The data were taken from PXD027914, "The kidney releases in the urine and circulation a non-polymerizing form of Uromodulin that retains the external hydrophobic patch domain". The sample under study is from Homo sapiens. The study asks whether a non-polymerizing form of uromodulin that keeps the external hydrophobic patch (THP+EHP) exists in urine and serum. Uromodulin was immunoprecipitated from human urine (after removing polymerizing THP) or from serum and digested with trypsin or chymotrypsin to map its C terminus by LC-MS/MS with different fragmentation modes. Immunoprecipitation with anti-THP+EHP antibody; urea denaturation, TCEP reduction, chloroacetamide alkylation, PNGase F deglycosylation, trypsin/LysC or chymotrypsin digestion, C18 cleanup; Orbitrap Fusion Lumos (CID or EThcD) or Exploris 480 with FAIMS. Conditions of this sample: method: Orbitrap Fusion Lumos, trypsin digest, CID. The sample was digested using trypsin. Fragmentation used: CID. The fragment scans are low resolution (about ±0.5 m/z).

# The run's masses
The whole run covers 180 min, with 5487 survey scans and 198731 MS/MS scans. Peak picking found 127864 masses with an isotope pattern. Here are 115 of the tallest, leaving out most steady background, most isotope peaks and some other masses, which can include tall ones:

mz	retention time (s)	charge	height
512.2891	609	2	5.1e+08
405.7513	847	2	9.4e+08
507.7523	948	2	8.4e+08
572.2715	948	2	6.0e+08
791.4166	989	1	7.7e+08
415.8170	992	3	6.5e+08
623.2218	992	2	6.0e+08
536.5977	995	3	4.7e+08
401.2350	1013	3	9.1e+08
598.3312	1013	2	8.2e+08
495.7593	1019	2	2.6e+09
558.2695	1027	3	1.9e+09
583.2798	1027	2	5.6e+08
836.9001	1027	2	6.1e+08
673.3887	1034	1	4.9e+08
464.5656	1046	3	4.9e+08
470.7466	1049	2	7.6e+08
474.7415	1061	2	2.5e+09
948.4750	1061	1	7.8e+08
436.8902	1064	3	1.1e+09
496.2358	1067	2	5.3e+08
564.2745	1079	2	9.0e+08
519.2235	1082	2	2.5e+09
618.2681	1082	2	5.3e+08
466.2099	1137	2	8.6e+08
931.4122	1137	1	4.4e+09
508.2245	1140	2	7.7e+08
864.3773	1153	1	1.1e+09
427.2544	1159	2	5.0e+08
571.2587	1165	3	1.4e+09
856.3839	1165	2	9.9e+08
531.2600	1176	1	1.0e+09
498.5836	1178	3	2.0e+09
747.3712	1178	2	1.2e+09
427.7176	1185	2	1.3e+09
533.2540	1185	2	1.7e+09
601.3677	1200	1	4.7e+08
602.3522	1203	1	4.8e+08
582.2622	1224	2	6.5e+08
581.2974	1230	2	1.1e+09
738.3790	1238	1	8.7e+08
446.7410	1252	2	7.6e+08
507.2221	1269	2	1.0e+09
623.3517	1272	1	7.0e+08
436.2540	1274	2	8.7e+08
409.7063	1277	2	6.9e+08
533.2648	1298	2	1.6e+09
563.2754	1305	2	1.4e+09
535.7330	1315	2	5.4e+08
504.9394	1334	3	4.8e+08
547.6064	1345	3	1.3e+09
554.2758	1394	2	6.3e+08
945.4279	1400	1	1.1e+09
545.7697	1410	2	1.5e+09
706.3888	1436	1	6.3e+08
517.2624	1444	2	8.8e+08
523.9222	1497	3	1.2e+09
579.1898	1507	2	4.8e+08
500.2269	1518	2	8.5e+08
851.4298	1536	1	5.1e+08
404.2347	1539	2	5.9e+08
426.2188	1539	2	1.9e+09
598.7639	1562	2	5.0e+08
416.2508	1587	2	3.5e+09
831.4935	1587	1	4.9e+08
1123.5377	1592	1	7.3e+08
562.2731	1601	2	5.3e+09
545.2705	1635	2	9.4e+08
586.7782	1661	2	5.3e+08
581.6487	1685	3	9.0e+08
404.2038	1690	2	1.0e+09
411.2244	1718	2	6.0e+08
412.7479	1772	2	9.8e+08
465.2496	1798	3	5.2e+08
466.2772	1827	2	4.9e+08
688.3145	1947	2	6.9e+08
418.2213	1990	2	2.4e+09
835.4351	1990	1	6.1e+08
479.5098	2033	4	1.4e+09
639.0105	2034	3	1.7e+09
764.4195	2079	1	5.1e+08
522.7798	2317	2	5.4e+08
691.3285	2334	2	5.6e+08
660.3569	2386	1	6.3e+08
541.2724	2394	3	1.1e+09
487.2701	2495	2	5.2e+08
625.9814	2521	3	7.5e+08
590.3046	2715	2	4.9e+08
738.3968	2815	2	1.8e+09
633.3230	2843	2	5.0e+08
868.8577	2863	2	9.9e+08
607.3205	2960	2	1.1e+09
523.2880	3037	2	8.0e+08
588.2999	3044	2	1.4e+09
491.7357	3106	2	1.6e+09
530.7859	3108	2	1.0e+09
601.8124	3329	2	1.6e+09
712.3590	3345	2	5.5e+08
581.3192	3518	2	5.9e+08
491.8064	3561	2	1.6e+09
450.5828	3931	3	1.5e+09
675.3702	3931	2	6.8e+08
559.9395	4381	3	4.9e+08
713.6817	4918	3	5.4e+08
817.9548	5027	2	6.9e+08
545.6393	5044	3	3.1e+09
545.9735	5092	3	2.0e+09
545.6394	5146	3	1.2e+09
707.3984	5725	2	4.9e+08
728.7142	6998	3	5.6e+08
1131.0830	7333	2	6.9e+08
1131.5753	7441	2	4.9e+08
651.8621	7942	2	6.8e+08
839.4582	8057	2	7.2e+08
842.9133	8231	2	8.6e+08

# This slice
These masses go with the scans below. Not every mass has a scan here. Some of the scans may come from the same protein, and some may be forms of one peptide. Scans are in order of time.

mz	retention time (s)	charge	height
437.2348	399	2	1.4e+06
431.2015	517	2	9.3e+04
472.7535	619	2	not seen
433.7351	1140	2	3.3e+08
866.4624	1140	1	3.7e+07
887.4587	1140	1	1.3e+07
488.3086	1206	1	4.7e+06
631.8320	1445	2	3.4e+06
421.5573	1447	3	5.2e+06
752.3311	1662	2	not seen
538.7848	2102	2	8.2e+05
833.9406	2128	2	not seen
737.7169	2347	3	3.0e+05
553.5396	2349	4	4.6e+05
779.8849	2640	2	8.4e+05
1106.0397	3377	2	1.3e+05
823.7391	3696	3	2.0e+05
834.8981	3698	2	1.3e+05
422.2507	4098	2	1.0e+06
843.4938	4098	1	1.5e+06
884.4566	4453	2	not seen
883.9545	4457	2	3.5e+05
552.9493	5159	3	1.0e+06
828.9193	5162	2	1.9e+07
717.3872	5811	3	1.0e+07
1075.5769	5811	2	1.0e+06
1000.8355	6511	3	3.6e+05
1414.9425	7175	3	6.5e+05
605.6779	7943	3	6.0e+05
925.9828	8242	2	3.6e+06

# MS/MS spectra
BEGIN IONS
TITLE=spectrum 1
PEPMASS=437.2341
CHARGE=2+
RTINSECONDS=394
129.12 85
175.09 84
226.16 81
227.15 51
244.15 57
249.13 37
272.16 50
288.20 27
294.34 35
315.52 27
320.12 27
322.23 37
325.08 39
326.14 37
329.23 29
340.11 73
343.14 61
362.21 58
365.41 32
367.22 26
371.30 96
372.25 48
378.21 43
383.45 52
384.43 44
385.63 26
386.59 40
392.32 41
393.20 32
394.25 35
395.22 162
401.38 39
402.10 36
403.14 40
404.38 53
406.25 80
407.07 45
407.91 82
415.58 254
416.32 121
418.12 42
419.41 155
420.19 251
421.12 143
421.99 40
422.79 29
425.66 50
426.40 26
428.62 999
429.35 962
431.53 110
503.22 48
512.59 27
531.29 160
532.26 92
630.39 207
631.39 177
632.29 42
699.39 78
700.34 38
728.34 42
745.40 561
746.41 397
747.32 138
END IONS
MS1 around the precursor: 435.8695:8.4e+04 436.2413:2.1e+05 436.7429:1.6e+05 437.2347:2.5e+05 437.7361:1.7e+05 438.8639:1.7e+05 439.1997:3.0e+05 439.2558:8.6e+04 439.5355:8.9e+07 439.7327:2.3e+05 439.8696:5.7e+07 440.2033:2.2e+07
Assignment: KDVC(+57.02)PVR
Probability correct: 99%
Protein: Fibroleukin (FGL2, Q14314)
Peak labels: y1 175.09, y3 371.30, y4 531.29, y5 630.39, y6 745.40, b2 244.15, b3 343.14, b4 503.22, b6 699.39, y6-NH3 728.34, b2-H2O 226.16, p-H2O(2+) 428.62, b6+i 700.34

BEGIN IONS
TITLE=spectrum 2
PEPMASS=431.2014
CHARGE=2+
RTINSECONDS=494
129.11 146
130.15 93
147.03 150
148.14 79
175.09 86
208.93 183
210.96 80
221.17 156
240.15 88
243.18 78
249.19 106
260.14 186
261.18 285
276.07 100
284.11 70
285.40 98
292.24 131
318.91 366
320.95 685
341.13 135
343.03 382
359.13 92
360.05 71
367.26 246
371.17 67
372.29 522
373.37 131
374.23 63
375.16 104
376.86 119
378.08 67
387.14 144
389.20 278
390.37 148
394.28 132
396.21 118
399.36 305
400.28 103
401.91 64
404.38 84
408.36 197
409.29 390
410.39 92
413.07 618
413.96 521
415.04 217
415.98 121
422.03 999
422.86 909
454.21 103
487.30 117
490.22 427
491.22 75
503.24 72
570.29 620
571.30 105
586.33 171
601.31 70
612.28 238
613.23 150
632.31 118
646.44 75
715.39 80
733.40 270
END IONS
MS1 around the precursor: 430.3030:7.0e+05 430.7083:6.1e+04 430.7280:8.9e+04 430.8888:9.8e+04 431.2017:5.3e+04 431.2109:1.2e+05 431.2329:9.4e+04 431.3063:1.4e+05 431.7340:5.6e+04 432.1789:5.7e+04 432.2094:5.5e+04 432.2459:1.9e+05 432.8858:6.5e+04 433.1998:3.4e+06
Assignment: QGDADDLK
Probability correct: 70%
Lower-ranked matches: NDEELNK (15%)
The evidence is split between these peptides.
Protein: Spectrin beta chain, erythrocytic (SPTB, P11277), if the peptide is right
Peak labels (first sequence): y1 147.03, y2 260.14, y3 375.16, y4 490.22, y7 733.40, y7(2+) 367.26, b4 372.29, b5 487.30, y1-H2O 129.11, y2-NH3 243.18, b3-NH3 284.11, p-H2O(2+) 422.03, b4+i 373.37, y4+i 491.22

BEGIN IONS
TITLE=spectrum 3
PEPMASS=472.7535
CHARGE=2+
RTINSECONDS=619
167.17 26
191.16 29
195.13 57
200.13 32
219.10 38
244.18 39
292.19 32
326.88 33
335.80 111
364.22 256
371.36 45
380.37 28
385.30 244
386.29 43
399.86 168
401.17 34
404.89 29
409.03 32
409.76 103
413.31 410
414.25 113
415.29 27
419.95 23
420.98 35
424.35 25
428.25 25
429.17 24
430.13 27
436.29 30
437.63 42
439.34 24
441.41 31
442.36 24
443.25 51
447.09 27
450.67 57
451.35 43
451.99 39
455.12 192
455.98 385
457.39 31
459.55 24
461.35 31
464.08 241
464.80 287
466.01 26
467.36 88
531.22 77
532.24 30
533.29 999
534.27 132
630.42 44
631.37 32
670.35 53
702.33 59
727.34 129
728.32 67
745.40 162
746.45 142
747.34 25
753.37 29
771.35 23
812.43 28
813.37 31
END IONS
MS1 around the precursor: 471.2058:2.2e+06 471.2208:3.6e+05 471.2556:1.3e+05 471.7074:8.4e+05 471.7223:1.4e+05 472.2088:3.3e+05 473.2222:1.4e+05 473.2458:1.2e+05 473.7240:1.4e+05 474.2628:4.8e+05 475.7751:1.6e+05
Against scan 1, the neutral mass is about 71.04 Da heavier. The peaks in common include scan 1's y3, y4, y5 and y6.
Assignment: AKDVC(+57.02)PVR
Probability correct: 99%
Protein: Fibroleukin (FGL2, Q14314)
Peak labels: y3 371.36, y4 531.22, y5 630.42, y6 745.40, b2 200.13, y6-H2O 727.34, y6-H2O(2+) 364.22, b7-NH3 753.37, p-H2O(2+) 464.08, y4+i 532.24

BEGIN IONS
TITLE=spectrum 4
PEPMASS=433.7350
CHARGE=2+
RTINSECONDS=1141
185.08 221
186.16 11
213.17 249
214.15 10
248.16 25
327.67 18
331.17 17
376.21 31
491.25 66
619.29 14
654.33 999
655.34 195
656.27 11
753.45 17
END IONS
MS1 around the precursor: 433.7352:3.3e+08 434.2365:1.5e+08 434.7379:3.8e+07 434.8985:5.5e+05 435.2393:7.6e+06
Assignment: LVYGGETK
Probability correct: 99%
Protein: Immunoglobulin J chain (JCHAIN, P01591)
Peak labels: y2 248.16, y5 491.25, y6 654.33, b2 213.17, b3 376.21, b6 619.29, a2 185.08, y6+i 655.34

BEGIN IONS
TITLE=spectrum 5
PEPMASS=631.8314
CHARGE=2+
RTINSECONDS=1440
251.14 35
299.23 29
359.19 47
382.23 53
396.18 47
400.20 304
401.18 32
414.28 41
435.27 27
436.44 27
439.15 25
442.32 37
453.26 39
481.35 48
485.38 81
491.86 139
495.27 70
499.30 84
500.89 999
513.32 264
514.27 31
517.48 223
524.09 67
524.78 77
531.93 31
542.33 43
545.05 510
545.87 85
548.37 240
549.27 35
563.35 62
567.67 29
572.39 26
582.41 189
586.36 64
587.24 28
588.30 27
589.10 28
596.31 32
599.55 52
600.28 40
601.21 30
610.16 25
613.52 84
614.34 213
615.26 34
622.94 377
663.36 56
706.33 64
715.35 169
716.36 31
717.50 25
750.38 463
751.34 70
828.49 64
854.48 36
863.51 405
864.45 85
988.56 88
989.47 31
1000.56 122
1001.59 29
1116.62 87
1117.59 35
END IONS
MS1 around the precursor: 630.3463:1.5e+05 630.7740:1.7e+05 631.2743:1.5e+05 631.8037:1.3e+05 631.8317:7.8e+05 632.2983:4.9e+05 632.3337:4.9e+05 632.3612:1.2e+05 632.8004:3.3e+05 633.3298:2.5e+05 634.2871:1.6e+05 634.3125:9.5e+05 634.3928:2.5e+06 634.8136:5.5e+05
Assignment: VYHLSDLC(+57.02)KK
Probability correct: 99%
Protein: Immunoglobulin J chain (JCHAIN, P01591)
Peak labels: y3 435.27, y4 548.37, y5 663.36, y6 750.38, y7 863.51, y8 1000.56, y8(2+) 500.89, b3 400.20, b4 513.32, b5 600.28, b6 715.35, b7 828.49, b8 988.56, b9 1116.62, y8-H2O(2+) 491.86, b3-H2O 382.23, b4-H2O 495.27, a4 485.38, a5 572.39, y9(2+) or b5-H2O 582.41, p-H2O(2+) 622.94, b3+i 401.18, b4+i 514.27, y4+i 549.27, b6+i 716.36, y6+i 751.34, y7+i 864.45, b8+i 989.47, y8+i 1001.59, b9+i 1117.59

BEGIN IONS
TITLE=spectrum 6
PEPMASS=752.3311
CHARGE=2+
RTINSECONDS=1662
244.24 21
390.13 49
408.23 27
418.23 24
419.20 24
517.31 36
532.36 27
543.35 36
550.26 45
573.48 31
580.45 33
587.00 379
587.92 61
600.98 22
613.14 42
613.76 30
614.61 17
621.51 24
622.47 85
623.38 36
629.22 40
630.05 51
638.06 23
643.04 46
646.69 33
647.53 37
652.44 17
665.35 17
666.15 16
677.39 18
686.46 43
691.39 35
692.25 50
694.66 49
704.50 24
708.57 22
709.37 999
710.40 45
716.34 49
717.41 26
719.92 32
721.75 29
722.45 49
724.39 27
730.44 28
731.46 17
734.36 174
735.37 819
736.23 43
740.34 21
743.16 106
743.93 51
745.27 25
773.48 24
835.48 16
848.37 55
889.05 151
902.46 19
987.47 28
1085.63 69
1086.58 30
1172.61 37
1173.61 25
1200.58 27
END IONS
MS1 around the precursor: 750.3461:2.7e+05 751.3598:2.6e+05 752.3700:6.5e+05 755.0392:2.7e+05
Assignment: SSEDPNEDIVERN
Probability correct: 90%
Protein: Immunoglobulin J chain (JCHAIN, P01591)
Peak labels: y3 418.23, y4 517.31, y6 745.27, p-H2O(2+) 743.16

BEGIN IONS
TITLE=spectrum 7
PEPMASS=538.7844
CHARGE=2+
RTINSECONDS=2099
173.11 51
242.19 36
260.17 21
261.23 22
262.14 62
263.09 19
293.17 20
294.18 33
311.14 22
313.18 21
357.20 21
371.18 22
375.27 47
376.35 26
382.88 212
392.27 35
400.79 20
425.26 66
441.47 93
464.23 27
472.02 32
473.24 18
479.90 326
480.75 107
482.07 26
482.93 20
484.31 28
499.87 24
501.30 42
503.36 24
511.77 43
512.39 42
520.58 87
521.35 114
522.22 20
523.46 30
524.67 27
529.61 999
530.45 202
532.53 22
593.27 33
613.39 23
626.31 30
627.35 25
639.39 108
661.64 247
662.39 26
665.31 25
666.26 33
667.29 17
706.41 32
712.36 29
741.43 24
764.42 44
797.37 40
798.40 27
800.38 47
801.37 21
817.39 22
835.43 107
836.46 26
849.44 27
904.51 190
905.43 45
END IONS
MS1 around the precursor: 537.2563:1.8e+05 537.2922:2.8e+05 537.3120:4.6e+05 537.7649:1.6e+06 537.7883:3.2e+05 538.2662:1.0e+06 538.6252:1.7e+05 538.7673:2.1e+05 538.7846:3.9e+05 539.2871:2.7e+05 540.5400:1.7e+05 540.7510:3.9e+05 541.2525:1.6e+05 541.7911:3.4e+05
Assignment: LQELEKYPG
Probability correct: 99%
Protein: Dehydrogenase/reductase SDR family member 6 (BDH2, Q9BUT1)
Peak labels: y2 173.11, y4 464.23, y5 593.27, y6 706.41, y7 835.43, b2 242.19, b3 371.18, b4 484.31, b5 613.39, b6 741.43, b7 904.51, y7-H2O 817.39, p-H2O(2+) 529.61, y7+i 836.46, b7+i 905.43

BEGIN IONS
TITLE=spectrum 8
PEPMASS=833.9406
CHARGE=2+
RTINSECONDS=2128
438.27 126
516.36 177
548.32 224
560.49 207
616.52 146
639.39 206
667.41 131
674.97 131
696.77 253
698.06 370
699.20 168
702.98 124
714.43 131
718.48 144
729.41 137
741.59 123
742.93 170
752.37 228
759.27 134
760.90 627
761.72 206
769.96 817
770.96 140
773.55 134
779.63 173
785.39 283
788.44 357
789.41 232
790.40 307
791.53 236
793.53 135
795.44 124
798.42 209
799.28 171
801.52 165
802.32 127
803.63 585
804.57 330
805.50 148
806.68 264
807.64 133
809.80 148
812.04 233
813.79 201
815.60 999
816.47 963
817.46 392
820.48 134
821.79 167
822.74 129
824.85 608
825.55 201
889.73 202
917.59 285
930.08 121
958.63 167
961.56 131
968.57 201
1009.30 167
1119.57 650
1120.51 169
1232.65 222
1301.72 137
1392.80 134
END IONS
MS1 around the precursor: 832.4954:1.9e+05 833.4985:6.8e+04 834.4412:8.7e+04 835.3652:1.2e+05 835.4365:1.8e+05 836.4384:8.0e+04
Relative to scan 5, the neutral mass is about 404.22 Da heavier. Shared peaks include that scan's y4. Shifted by that mass: scan 5's b4 to 917.59 (b7 here), b6 to 1119.57 (b9 here), b7 to 1232.65 (b10 here).
Assignment: TRFVYHLSDLC(+57.02)KK
Probability correct: 98%
Protein: Immunoglobulin J chain (JCHAIN, P01591)
Peak labels: y4 548.32, b5 667.41, b7 917.59, b9 1119.57, b10 1232.65, b12(2+) 760.90, a5 639.39, b11 or y11-NH3 1392.80, p-H2O(2+) 824.85, b9+i 1120.51

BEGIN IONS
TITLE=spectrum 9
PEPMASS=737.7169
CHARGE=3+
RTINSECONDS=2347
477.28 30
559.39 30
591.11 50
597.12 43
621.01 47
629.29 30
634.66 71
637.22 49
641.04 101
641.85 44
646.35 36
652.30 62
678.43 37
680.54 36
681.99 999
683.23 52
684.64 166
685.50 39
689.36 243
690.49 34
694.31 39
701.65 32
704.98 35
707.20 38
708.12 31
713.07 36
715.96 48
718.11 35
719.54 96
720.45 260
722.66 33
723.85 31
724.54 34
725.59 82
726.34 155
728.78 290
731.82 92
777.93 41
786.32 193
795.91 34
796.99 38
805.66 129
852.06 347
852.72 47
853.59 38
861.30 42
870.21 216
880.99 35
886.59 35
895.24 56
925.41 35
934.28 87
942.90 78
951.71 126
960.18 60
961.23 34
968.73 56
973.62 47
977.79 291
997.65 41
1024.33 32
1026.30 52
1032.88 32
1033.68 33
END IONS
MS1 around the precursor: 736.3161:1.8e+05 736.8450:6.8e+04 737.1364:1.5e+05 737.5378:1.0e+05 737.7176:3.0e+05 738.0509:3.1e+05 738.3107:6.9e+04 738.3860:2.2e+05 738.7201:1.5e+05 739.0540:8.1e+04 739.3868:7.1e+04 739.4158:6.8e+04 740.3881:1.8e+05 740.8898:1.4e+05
Assignment: C(+57.02)PSQEQIQSRPVQHLIYK
Probability correct: 99%
Protein: Fibroleukin (FGL2, Q14314)
Peak labels: y8 997.65, y13(2+) 805.66, y14(2+) 870.21, y15(2+) 934.28, y16(2+) 977.79, b16(2+) 951.71, b17(3+) 689.36, y17(3+) or y11(2+) 684.64, p-H2O(3+) 731.82

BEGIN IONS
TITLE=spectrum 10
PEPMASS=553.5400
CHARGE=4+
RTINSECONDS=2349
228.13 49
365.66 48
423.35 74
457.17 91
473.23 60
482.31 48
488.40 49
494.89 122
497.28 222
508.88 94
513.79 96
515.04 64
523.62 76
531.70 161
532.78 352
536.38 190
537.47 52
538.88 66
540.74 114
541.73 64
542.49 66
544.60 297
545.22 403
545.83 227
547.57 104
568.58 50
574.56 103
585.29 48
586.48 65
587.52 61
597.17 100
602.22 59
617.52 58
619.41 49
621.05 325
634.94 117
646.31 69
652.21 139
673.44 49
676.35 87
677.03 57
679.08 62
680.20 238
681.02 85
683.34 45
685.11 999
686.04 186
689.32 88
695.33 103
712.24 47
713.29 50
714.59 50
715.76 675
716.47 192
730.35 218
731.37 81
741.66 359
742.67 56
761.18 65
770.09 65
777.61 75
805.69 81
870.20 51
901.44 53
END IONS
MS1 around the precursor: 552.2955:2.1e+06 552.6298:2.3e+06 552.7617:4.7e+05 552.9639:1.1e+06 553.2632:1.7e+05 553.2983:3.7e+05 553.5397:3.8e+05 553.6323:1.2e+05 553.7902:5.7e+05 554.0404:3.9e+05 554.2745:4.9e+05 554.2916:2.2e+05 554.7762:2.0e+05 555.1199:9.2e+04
Same neutral mass as scan 9, at another charge and at about the same time. Shared peaks include scan 9's b17(3+), y13(2+) and y14(2+).
Assignment: C(+57.02)PSQEQIQSRPVQHLIYK
Probability correct: 99%
Protein: Fibroleukin (FGL2, Q14314)
Peak labels: y3 423.35, y4 536.38, y5 673.44, y10(2+) 621.05, y11(2+) 685.11, y11(3+) 457.17, y12(2+) 741.66, y12(3+) 494.89, y13(2+) 805.69, y14(2+) 870.20, y16(3+) 652.21, b4 473.23, b5 602.22, b6 730.35, b13(2+) 770.09, b15(3+) 597.17, b16(3+) 634.94, b17(3+) 689.32, b5-NH3 585.29, b6-H2O 712.24, b6-NH3 713.29, y4+i 537.47, b6+i 731.37

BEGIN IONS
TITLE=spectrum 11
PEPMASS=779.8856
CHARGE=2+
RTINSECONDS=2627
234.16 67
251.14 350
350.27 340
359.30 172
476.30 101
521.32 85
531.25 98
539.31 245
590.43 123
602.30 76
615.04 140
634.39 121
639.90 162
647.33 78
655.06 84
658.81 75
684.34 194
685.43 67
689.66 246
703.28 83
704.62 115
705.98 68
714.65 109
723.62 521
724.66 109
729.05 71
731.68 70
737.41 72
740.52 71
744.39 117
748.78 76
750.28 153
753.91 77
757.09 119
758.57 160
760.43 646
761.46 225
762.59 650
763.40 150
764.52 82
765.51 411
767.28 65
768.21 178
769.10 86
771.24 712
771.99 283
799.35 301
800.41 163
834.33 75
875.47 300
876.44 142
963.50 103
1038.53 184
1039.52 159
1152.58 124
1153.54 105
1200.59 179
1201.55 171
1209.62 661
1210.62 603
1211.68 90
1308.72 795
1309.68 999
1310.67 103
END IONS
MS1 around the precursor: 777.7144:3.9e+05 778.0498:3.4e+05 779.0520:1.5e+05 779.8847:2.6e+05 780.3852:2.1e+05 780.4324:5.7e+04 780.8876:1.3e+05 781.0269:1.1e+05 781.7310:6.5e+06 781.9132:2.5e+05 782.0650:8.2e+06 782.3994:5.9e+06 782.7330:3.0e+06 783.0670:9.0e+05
Assignment: LHVGNYN(+0.98)GTAGDALR
Probability correct: 99%
Protein: Fibroleukin (FGL2, Q14314)
Peak labels: y3 359.30, y5 531.25, y6 602.30, y7 703.28, y8 760.43, y9 875.47, y10 1038.53, y11 1152.58, y12 1209.62, y13 1308.72, y13(2+) 655.06, y14(2+) 723.62, b2 251.14, b3 350.27, b5 521.32, b6 684.34, b7 799.35, b12 1200.59, b2-NH3 234.16, p-H2O(2+) 771.24, y8+i 761.46, b7+i 800.41, y9+i 876.44, y11+i 1153.54, b12+i 1201.55, y12+i 1210.62

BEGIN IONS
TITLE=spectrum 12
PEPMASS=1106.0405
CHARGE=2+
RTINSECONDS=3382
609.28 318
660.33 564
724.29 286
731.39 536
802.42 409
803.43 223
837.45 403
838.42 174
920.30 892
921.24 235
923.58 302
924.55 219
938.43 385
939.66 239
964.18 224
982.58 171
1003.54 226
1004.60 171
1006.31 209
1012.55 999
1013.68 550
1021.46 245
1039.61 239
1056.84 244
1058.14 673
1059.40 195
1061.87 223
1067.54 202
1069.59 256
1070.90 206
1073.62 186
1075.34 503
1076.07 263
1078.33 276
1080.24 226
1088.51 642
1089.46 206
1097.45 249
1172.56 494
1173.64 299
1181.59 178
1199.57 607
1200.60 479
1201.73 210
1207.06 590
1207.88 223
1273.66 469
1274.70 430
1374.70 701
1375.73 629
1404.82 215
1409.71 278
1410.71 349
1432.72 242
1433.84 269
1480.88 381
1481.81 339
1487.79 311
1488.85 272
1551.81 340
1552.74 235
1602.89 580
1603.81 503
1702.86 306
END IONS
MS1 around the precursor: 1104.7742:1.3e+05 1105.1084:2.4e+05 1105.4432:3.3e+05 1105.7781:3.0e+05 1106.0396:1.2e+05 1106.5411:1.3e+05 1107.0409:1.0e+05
Assignment: VTGDHVDLTTC(+57.02)PLAAGAQQEK
Probability correct: 99%
Protein: Cystatin-M (CST6, Q15828)
Peak labels: y6 660.33, y7 731.39, y8 802.42, y10 1012.55, y11 1172.56, y12 1273.66, y13 1374.70, y14 1487.79, y15 1602.89, b6 609.28, b7 724.29, b8 837.45, b9 938.43, b10 1039.61, b11 1199.57, b13 1409.71, b14 1480.88, b15 1551.81, b10-H2O 1021.46, b11-H2O 1181.59, y8+i 803.43, b8+i 838.42, y10+i 1013.68, y11+i 1173.64, b11+i 1200.60, y12+i 1274.70, y13+i 1375.73, b14+i 1481.81, y14+i 1488.85, b15+i 1552.74, y15+i 1603.81

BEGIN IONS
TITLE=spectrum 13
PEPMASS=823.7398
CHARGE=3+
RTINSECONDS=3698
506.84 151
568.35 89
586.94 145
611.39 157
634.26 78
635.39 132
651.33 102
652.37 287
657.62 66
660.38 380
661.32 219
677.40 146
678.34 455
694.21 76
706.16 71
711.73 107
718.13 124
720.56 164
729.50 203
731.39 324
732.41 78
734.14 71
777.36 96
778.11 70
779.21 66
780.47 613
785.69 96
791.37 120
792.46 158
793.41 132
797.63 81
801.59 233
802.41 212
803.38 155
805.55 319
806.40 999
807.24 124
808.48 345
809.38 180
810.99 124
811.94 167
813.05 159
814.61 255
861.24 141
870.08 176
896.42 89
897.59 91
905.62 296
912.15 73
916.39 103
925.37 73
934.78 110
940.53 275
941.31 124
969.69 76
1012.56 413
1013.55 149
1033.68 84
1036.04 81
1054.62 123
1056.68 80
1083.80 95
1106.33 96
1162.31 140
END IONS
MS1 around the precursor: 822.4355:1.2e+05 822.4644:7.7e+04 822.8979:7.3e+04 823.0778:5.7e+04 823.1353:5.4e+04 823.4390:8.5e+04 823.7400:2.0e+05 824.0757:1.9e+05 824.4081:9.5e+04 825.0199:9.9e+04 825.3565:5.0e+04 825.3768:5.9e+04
Assignment: TR(+0.98)VTGDHVDLTTC(+57.02)PLAAGAQQEK
Probability correct: 45%
Protein: Cystatin-M (CST6, Q15828), if the peptide is right
Peak labels: y6 660.38, y7 731.39, y10 1012.56, y11(2+) 586.94, y20(2+) 1056.68, y21(2+) 1106.33, b13(2+) 729.50, b16(2+) 870.08, b17(2+) 905.62, b19(2+) 969.69, b20(2+) 1033.68, b22(2+) 1162.31, y7+i 732.41, y10+i 1013.55

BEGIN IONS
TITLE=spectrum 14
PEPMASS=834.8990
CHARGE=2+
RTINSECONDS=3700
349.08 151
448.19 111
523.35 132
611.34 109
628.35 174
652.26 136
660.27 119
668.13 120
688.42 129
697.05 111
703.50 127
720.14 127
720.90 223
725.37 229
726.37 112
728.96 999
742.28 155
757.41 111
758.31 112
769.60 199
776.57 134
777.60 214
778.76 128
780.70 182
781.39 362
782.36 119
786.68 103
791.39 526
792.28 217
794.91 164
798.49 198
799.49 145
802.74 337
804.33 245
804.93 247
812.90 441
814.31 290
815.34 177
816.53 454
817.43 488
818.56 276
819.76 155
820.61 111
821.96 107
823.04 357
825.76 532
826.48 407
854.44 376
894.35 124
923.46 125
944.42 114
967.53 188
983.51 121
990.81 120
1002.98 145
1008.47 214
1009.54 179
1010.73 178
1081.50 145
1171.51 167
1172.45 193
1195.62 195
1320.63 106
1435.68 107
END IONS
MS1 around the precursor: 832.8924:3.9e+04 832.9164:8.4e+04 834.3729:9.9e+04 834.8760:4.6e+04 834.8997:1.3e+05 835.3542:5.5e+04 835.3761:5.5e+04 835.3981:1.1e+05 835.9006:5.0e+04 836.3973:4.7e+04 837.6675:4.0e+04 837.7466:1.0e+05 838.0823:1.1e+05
Assignment: LVNM(+15.99)NNIENYVDSK
Probability correct: 99%
Protein: Fibroleukin (FGL2, Q14314)
Peak labels: y3 349.08, y4 448.19, y5 611.34, y6 725.37, y7 854.44, y8 967.53, y9 1081.50, y10 1195.62, y12(2+) 728.96, b8 944.42, b11 1320.63, b12 1435.68, b7-NH3 798.49, p-H2O(2+) 825.76, y6+i 726.37

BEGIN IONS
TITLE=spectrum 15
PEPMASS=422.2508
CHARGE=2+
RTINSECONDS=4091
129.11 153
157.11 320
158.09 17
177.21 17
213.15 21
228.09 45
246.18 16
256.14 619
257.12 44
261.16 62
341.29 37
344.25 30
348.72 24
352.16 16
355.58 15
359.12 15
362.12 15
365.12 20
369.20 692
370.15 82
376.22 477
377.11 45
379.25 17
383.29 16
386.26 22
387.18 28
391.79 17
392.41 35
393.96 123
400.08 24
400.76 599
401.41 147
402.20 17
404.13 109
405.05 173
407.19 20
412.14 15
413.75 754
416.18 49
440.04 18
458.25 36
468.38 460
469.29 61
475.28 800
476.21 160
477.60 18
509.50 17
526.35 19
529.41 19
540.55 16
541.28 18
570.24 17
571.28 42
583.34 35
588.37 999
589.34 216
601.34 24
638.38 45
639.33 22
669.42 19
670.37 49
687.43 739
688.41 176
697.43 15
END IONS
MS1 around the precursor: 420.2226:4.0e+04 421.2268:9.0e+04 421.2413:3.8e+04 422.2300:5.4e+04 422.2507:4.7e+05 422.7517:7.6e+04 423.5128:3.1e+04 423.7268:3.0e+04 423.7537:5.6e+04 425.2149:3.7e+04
Assignment: (+43.01)-IVLVDNK
Probability correct: 85%
Protein: Immunoglobulin J chain (JCHAIN, P01591)
Peak labels: y2 261.16, y3 376.22, y4 475.28, y5 588.37, y6 687.43, y6(2+) 344.25, b1 157.11, b2 256.14, b3 369.20, b4 468.38, b5 583.34, y4-NH3 458.25, y5-NH3 571.28, y6-NH3 670.37, a3 341.29, a1 or y1-H2O 129.11, b3+i 370.15, y3+i 377.11, b4+i 469.29, y4+i 476.21, y5+i 589.34, y6+i 688.41

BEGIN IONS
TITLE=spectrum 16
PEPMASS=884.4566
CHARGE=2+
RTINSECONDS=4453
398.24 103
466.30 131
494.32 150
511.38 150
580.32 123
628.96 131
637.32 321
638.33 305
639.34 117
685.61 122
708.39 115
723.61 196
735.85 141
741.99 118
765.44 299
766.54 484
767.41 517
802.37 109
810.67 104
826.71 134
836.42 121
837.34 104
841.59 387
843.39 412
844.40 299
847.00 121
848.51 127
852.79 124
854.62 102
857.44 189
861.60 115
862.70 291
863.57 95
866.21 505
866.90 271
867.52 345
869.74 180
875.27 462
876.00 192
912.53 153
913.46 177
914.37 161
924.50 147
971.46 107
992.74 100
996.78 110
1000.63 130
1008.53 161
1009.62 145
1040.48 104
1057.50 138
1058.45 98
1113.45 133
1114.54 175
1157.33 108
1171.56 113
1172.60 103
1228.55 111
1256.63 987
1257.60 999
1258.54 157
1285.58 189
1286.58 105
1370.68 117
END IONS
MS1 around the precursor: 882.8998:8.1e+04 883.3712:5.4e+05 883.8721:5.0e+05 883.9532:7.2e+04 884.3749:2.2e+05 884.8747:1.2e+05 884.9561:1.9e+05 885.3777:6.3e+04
Assignment: NGLLLPSTGAPGEVGDNR isolated at M+1
Probability correct: 90%
Protein: Fibroleukin (FGL2, Q14314)
Peak labels: y8 843.39, y10 971.46, y13 1256.63, y13(2+) 628.96, y14(2+) 685.61, y15(2+) 741.99, b4 398.24, b5 511.38, b10 924.50, b5-NH3 494.32, b9-NH3 836.42, a6 or y12(2+) 580.32, p-H2O(2+) 875.27

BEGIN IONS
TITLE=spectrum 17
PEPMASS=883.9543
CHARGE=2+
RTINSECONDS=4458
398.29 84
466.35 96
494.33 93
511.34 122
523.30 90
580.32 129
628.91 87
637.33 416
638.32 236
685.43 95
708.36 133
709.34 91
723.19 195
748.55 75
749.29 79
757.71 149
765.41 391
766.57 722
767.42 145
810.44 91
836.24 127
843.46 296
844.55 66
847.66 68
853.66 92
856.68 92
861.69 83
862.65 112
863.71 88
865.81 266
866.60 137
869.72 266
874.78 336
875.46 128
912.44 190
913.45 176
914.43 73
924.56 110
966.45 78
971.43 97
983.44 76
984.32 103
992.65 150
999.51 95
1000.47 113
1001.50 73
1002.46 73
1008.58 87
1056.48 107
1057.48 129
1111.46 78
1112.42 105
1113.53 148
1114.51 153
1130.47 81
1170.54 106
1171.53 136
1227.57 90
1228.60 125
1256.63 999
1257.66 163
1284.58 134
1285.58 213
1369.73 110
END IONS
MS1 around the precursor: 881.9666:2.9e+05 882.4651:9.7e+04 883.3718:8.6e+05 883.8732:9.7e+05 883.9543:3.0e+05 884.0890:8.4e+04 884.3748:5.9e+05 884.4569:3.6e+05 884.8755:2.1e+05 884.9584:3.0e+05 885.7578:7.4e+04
Assignment: NGLLLPSTGAPGEVGDNR
Probability correct: 90%
Protein: Fibroleukin (FGL2, Q14314)
Peak labels: y8 843.46, y10 971.43, y13 1256.63, y13(2+) 628.91, y14 1369.73, y14(2+) 685.43, b4 398.29, b5 511.34, b9 853.66, b10 924.56, b5-NH3 494.33, a6 or y12(2+) 580.32, p-H2O(2+) 874.78, y8+i 844.55, y13+i 1257.66

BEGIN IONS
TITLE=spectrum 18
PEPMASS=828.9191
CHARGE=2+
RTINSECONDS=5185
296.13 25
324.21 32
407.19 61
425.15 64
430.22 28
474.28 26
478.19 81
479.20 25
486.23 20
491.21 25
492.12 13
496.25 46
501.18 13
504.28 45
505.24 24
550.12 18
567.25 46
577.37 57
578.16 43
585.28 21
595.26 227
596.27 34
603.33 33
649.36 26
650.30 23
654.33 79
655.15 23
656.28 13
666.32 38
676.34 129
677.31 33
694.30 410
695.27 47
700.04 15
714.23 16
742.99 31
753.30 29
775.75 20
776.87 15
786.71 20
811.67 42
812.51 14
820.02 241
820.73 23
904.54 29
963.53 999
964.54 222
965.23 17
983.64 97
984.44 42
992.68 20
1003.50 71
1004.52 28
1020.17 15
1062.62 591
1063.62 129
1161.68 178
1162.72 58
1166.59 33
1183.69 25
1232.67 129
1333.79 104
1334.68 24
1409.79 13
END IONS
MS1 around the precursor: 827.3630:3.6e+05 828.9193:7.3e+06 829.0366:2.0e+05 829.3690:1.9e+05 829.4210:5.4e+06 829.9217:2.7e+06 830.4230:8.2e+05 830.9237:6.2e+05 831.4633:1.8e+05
Compared with scan 4, this peptide measures about 790.37 Da heavier. Recurring here: scan 4's y5 and y6. Shifted by that mass: that scan's b2 to 1003.50 (b9 here), b3 to 1166.59 (b10 here), b6 to 1409.79 (b13 here).
Assignment: C(+57.02)YTAVVPLVYGGETK
Probability correct: 99%
Protein: Immunoglobulin J chain (JCHAIN, P01591)
Peak labels: y5 491.21, y6 654.33, y7 753.30, y9 963.53, y10 1062.62, y11 1161.68, y12 1232.67, y13 1333.79, b2 324.21, b3 425.15, b4 496.25, b5 595.26, b6 694.30, b8 904.54, b9 1003.50, b10 1166.59, b13 1409.79, y5-NH3 474.28, b3-H2O 407.19, b4-H2O 478.19, b5-H2O 577.37, b6-H2O 676.34, a2 296.13, a5 567.25, a6 666.32, p-H2O(2+) 820.02, b5+i 596.27, y6+i 655.15, b6+i 695.27, y9+i 964.54, b9+i 1004.52, y10+i 1063.62, y11+i 1162.72, y13+i 1334.68

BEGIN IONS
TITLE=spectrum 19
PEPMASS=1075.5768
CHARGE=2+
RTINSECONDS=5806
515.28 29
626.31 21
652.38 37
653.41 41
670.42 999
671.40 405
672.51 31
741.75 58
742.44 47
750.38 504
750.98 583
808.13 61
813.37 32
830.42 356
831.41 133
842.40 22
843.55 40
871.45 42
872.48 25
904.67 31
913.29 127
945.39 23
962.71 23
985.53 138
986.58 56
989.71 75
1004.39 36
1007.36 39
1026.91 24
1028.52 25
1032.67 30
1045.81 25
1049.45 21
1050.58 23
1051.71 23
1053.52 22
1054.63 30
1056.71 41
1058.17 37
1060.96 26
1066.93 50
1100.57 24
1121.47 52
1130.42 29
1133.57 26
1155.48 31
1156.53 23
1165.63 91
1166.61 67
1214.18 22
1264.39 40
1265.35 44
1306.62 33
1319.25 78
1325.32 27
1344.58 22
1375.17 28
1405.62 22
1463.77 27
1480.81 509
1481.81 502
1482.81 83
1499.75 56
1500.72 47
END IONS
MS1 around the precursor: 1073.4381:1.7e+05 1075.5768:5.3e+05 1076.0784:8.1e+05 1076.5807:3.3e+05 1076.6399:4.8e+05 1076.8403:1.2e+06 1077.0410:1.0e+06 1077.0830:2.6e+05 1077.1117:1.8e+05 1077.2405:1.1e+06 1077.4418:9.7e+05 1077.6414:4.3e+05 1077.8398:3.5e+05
Assignment: IIVPLN(+0.98)NREN(+0.98)ISDPTSPLR
Probability correct: 85%
Protein: Immunoglobulin J chain (JCHAIN, P01591)
Peak labels: y6 670.42, y8 872.48, y9 985.53, y10 1100.57, y13 1499.75, y13(2+) 750.38, y16(2+) 913.29, b9 1050.58, b10 1165.63, b13 1480.81, y6-H2O 652.38, y6-NH3 653.41, b9-H2O 1032.67, b13-NH3 1463.77, y6+i 671.40, y9+i 986.58, b10+i 1166.61, b13+i 1481.81, y13+i 1500.72

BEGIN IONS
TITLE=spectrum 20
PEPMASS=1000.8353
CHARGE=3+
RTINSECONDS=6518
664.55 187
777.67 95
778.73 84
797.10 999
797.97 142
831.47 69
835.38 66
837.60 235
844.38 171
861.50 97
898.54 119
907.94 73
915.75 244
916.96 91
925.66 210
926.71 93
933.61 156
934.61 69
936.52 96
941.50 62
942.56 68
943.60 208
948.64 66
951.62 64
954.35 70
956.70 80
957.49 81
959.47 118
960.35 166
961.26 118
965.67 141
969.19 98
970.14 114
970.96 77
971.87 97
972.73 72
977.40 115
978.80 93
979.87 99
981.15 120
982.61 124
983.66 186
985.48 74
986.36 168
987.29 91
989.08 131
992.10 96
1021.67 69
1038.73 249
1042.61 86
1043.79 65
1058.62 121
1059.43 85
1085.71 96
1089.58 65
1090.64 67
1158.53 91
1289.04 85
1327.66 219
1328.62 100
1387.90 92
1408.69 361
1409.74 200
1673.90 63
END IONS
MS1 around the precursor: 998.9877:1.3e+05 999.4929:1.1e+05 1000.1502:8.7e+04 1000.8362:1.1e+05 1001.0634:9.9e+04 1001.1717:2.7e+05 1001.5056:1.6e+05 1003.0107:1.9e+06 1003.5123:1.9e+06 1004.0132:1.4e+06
Assignment: VQLLEDRAPGAEEPPAPTAVQC(+57.02)FVYSR
Probability correct: 90%
Protein: Gamma-glutamylaminecyclotransferase (GGACT, Q9BVM4)
Peak labels: y6 831.47, y7 959.47, y8 1058.62, y11 1327.66, y11(2+) 664.55, y14(2+) 797.10, y15(2+) 861.50, y19(2+) 1038.73, b13 1408.69, b16 1673.90, b16(2+) 837.60, b18(2+) 936.52, b20(2+) 1021.67, b21(2+) 1085.71, y7-H2O 941.50, y7-NH3 942.56, y18-H2O(2+) 981.15, y8+i 1059.43, y11+i 1328.62, b13+i 1409.74

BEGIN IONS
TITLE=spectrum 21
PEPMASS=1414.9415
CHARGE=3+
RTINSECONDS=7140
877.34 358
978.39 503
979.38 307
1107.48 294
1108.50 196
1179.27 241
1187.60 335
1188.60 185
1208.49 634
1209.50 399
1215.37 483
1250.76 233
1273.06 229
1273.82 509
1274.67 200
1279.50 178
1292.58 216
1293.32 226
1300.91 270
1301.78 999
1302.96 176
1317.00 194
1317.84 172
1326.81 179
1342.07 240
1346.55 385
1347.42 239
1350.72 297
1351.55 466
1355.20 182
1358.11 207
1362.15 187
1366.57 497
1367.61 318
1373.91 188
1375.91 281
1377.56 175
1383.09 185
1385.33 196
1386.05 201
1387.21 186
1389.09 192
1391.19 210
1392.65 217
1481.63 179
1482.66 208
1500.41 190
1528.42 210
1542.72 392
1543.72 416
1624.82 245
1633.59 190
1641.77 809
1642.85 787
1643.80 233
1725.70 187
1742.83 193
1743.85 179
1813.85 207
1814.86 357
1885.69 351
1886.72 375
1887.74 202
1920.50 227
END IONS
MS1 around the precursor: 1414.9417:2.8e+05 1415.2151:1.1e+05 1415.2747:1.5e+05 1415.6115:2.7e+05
Assignment: KC(+57.02)DPTEVELDNQIVTATQSNIC(+57.02)DEDSATETC(+57.02)YTYDR isolated at M+1
Probability correct: 70%
Lower-ranked matches: KC(+57.02)DPTEVELDN(+0.98)QIVTATQSNIC(+57.02)DEDSATETC(+57.02)YTYDR (5%)
Protein: Immunoglobulin J chain (JCHAIN, P01591), if the peptide is right
Peak labels (first sequence): y6 877.34, y7 978.39, y8 1107.48, y9 1208.49, y10 1279.50, y11 1366.57, y12 1481.63, y14 1725.70, y15 1885.69, y20(2+) 1215.37, y22(2+) 1300.91, y23(2+) 1350.72, y26(2+) 1528.42, b10 1187.60, b13 1542.72, b14 1641.77, b15 1742.83, b16 1813.85, b21(2+) 1179.27, y21(2+) or b22-NH3(2+) 1250.76, y7+i 979.38, y8+i 1108.50, b10+i 1188.60, y9+i 1209.50, y11+i 1367.61, b13+i 1543.72, b14+i 1642.85, b15+i 1743.85, y15+i 1886.72

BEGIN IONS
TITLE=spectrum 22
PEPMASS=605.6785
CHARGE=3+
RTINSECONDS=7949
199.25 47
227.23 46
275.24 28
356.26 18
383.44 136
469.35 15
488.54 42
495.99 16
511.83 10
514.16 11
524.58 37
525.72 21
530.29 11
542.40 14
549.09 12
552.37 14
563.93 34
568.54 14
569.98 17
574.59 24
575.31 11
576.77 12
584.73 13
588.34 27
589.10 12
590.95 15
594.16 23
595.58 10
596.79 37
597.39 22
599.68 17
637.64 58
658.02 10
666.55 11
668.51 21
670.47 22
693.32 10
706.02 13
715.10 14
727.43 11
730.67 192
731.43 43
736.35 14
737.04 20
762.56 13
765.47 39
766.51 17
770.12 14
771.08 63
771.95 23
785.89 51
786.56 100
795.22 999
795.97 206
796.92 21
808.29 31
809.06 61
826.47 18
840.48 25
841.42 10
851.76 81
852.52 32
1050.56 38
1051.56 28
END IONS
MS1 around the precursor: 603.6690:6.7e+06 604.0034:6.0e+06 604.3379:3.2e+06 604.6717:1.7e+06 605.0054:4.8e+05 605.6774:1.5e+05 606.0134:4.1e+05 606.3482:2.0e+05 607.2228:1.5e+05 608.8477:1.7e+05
Assignment: LLEWFHPLYLLDKK
Probability correct: 99%
Protein: Tissue alpha-L-fucosidase (FUCA1, P04066)
Peak labels: y2 275.24, y9(2+) 563.93, y10(2+) 637.64, y11(2+) 730.67, y12(2+) 795.22, y13(2+) 851.76, b2 227.23, b12(2+) 771.08, a2 199.25

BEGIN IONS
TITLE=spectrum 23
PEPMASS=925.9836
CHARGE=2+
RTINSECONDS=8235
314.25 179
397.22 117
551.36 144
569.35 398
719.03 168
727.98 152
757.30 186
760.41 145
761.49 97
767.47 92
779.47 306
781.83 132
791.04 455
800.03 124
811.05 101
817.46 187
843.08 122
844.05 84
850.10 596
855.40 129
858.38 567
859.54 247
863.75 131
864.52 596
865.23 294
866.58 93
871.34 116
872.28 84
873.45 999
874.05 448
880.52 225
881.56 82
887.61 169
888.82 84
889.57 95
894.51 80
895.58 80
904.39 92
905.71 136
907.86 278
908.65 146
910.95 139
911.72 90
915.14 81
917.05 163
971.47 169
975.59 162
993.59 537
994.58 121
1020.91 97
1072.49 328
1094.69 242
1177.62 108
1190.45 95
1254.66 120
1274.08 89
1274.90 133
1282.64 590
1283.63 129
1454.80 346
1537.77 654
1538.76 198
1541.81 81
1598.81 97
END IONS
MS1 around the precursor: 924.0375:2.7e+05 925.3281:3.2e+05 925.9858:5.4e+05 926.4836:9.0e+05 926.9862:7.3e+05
Assignment: LVTPTPGLTLTC(+57.02)TVSGFS
Probability correct: 98%
Peak labels: y4 397.22, y7 757.30, y8 858.38, y9 971.47, y10 1072.49, y15 1537.77, b3 314.25, b8 779.47, b9 880.52, b10 993.59, b11 1094.69, b12 1254.66, b14 1454.80, b15 1541.81, b16 1598.81, b10-H2O 975.59, p-H2O(2+) 917.05, y8+i 859.54, b9+i 881.56, b10+i 994.58, y15+i 1538.76

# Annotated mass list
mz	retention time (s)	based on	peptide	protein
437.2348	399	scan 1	KDVC(+57.02)PVR	FGL2
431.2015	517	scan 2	QGDADDLK (uncertain)	SPTB, if the peptide is right
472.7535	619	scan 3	AKDVC(+57.02)PVR	FGL2
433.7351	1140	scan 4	LVYGGETK	JCHAIN
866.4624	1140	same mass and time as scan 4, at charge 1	LVYGGETK	JCHAIN
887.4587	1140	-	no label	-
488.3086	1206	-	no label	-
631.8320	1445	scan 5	VYHLSDLC(+57.02)KK	JCHAIN
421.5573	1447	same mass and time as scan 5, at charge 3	VYHLSDLC(+57.02)KK	JCHAIN
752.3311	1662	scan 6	SSEDPNEDIVERN	JCHAIN
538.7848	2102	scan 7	LQELEKYPG	BDH2
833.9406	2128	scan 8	TRFVYHLSDLC(+57.02)KK	JCHAIN
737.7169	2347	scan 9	C(+57.02)PSQEQIQSRPVQHLIYK	FGL2
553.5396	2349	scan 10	C(+57.02)PSQEQIQSRPVQHLIYK	FGL2
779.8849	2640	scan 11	LHVGNYN(+0.98)GTAGDALR	FGL2
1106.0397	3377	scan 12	VTGDHVDLTTC(+57.02)PLAAGAQQEK	CST6
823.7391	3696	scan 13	TR(+0.98)VTGDHVDLTTC(+57.02)PLAAGAQQEK (only a guess)	CST6, if the peptide is right
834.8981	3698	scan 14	LVNM(+15.99)NNIENYVDSK	FGL2
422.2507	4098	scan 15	(+43.01)-IVLVDNK	JCHAIN
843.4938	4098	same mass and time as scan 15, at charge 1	(+43.01)-IVLVDNK	JCHAIN
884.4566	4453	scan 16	NGLLLPSTGAPGEVGDNR isolated at M+1	FGL2
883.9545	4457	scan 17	NGLLLPSTGAPGEVGDNR	FGL2
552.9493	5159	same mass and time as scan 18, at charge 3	C(+57.02)YTAVVPLVYGGETK	JCHAIN
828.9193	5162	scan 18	C(+57.02)YTAVVPLVYGGETK	JCHAIN
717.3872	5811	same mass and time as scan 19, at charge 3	IIVPLN(+0.98)NREN(+0.98)ISDPTSPLR	JCHAIN
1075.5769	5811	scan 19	IIVPLN(+0.98)NREN(+0.98)ISDPTSPLR	JCHAIN
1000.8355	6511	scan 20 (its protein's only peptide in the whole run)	VQLLEDRAPGAEEPPAPTAVQC(+57.02)FVYSR	GGACT (rests on one peptide)
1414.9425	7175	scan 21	KC(+57.02)DPTEVELDNQIVTATQSNIC(+57.02)DEDSATETC(+57.02)YTYDR isolated at M+1 (uncertain)	JCHAIN, if the peptide is right
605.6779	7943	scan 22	LLEWFHPLYLLDKK	FUCA1
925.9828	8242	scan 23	LVTPTPGLTLTC(+57.02)TVSGFS	-

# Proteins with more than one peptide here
- Scans 1, 3, 9, 10, 11, 14, 16 and 17: 6 peptides of Fibroleukin (FGL2, Q14314). These scans cover residues 35-42, 112-129, 163-176, 194-211 and 330-344 of its 439 residues.
- Scans 4, 5, 6, 8, 15, 18 and 19: 7 peptides of Immunoglobulin J chain (JCHAIN, P01591). These scans cover residues 28-34, 47-59, 62-93 and 131-145 of its 159 residues. Scan 21 may belong here too.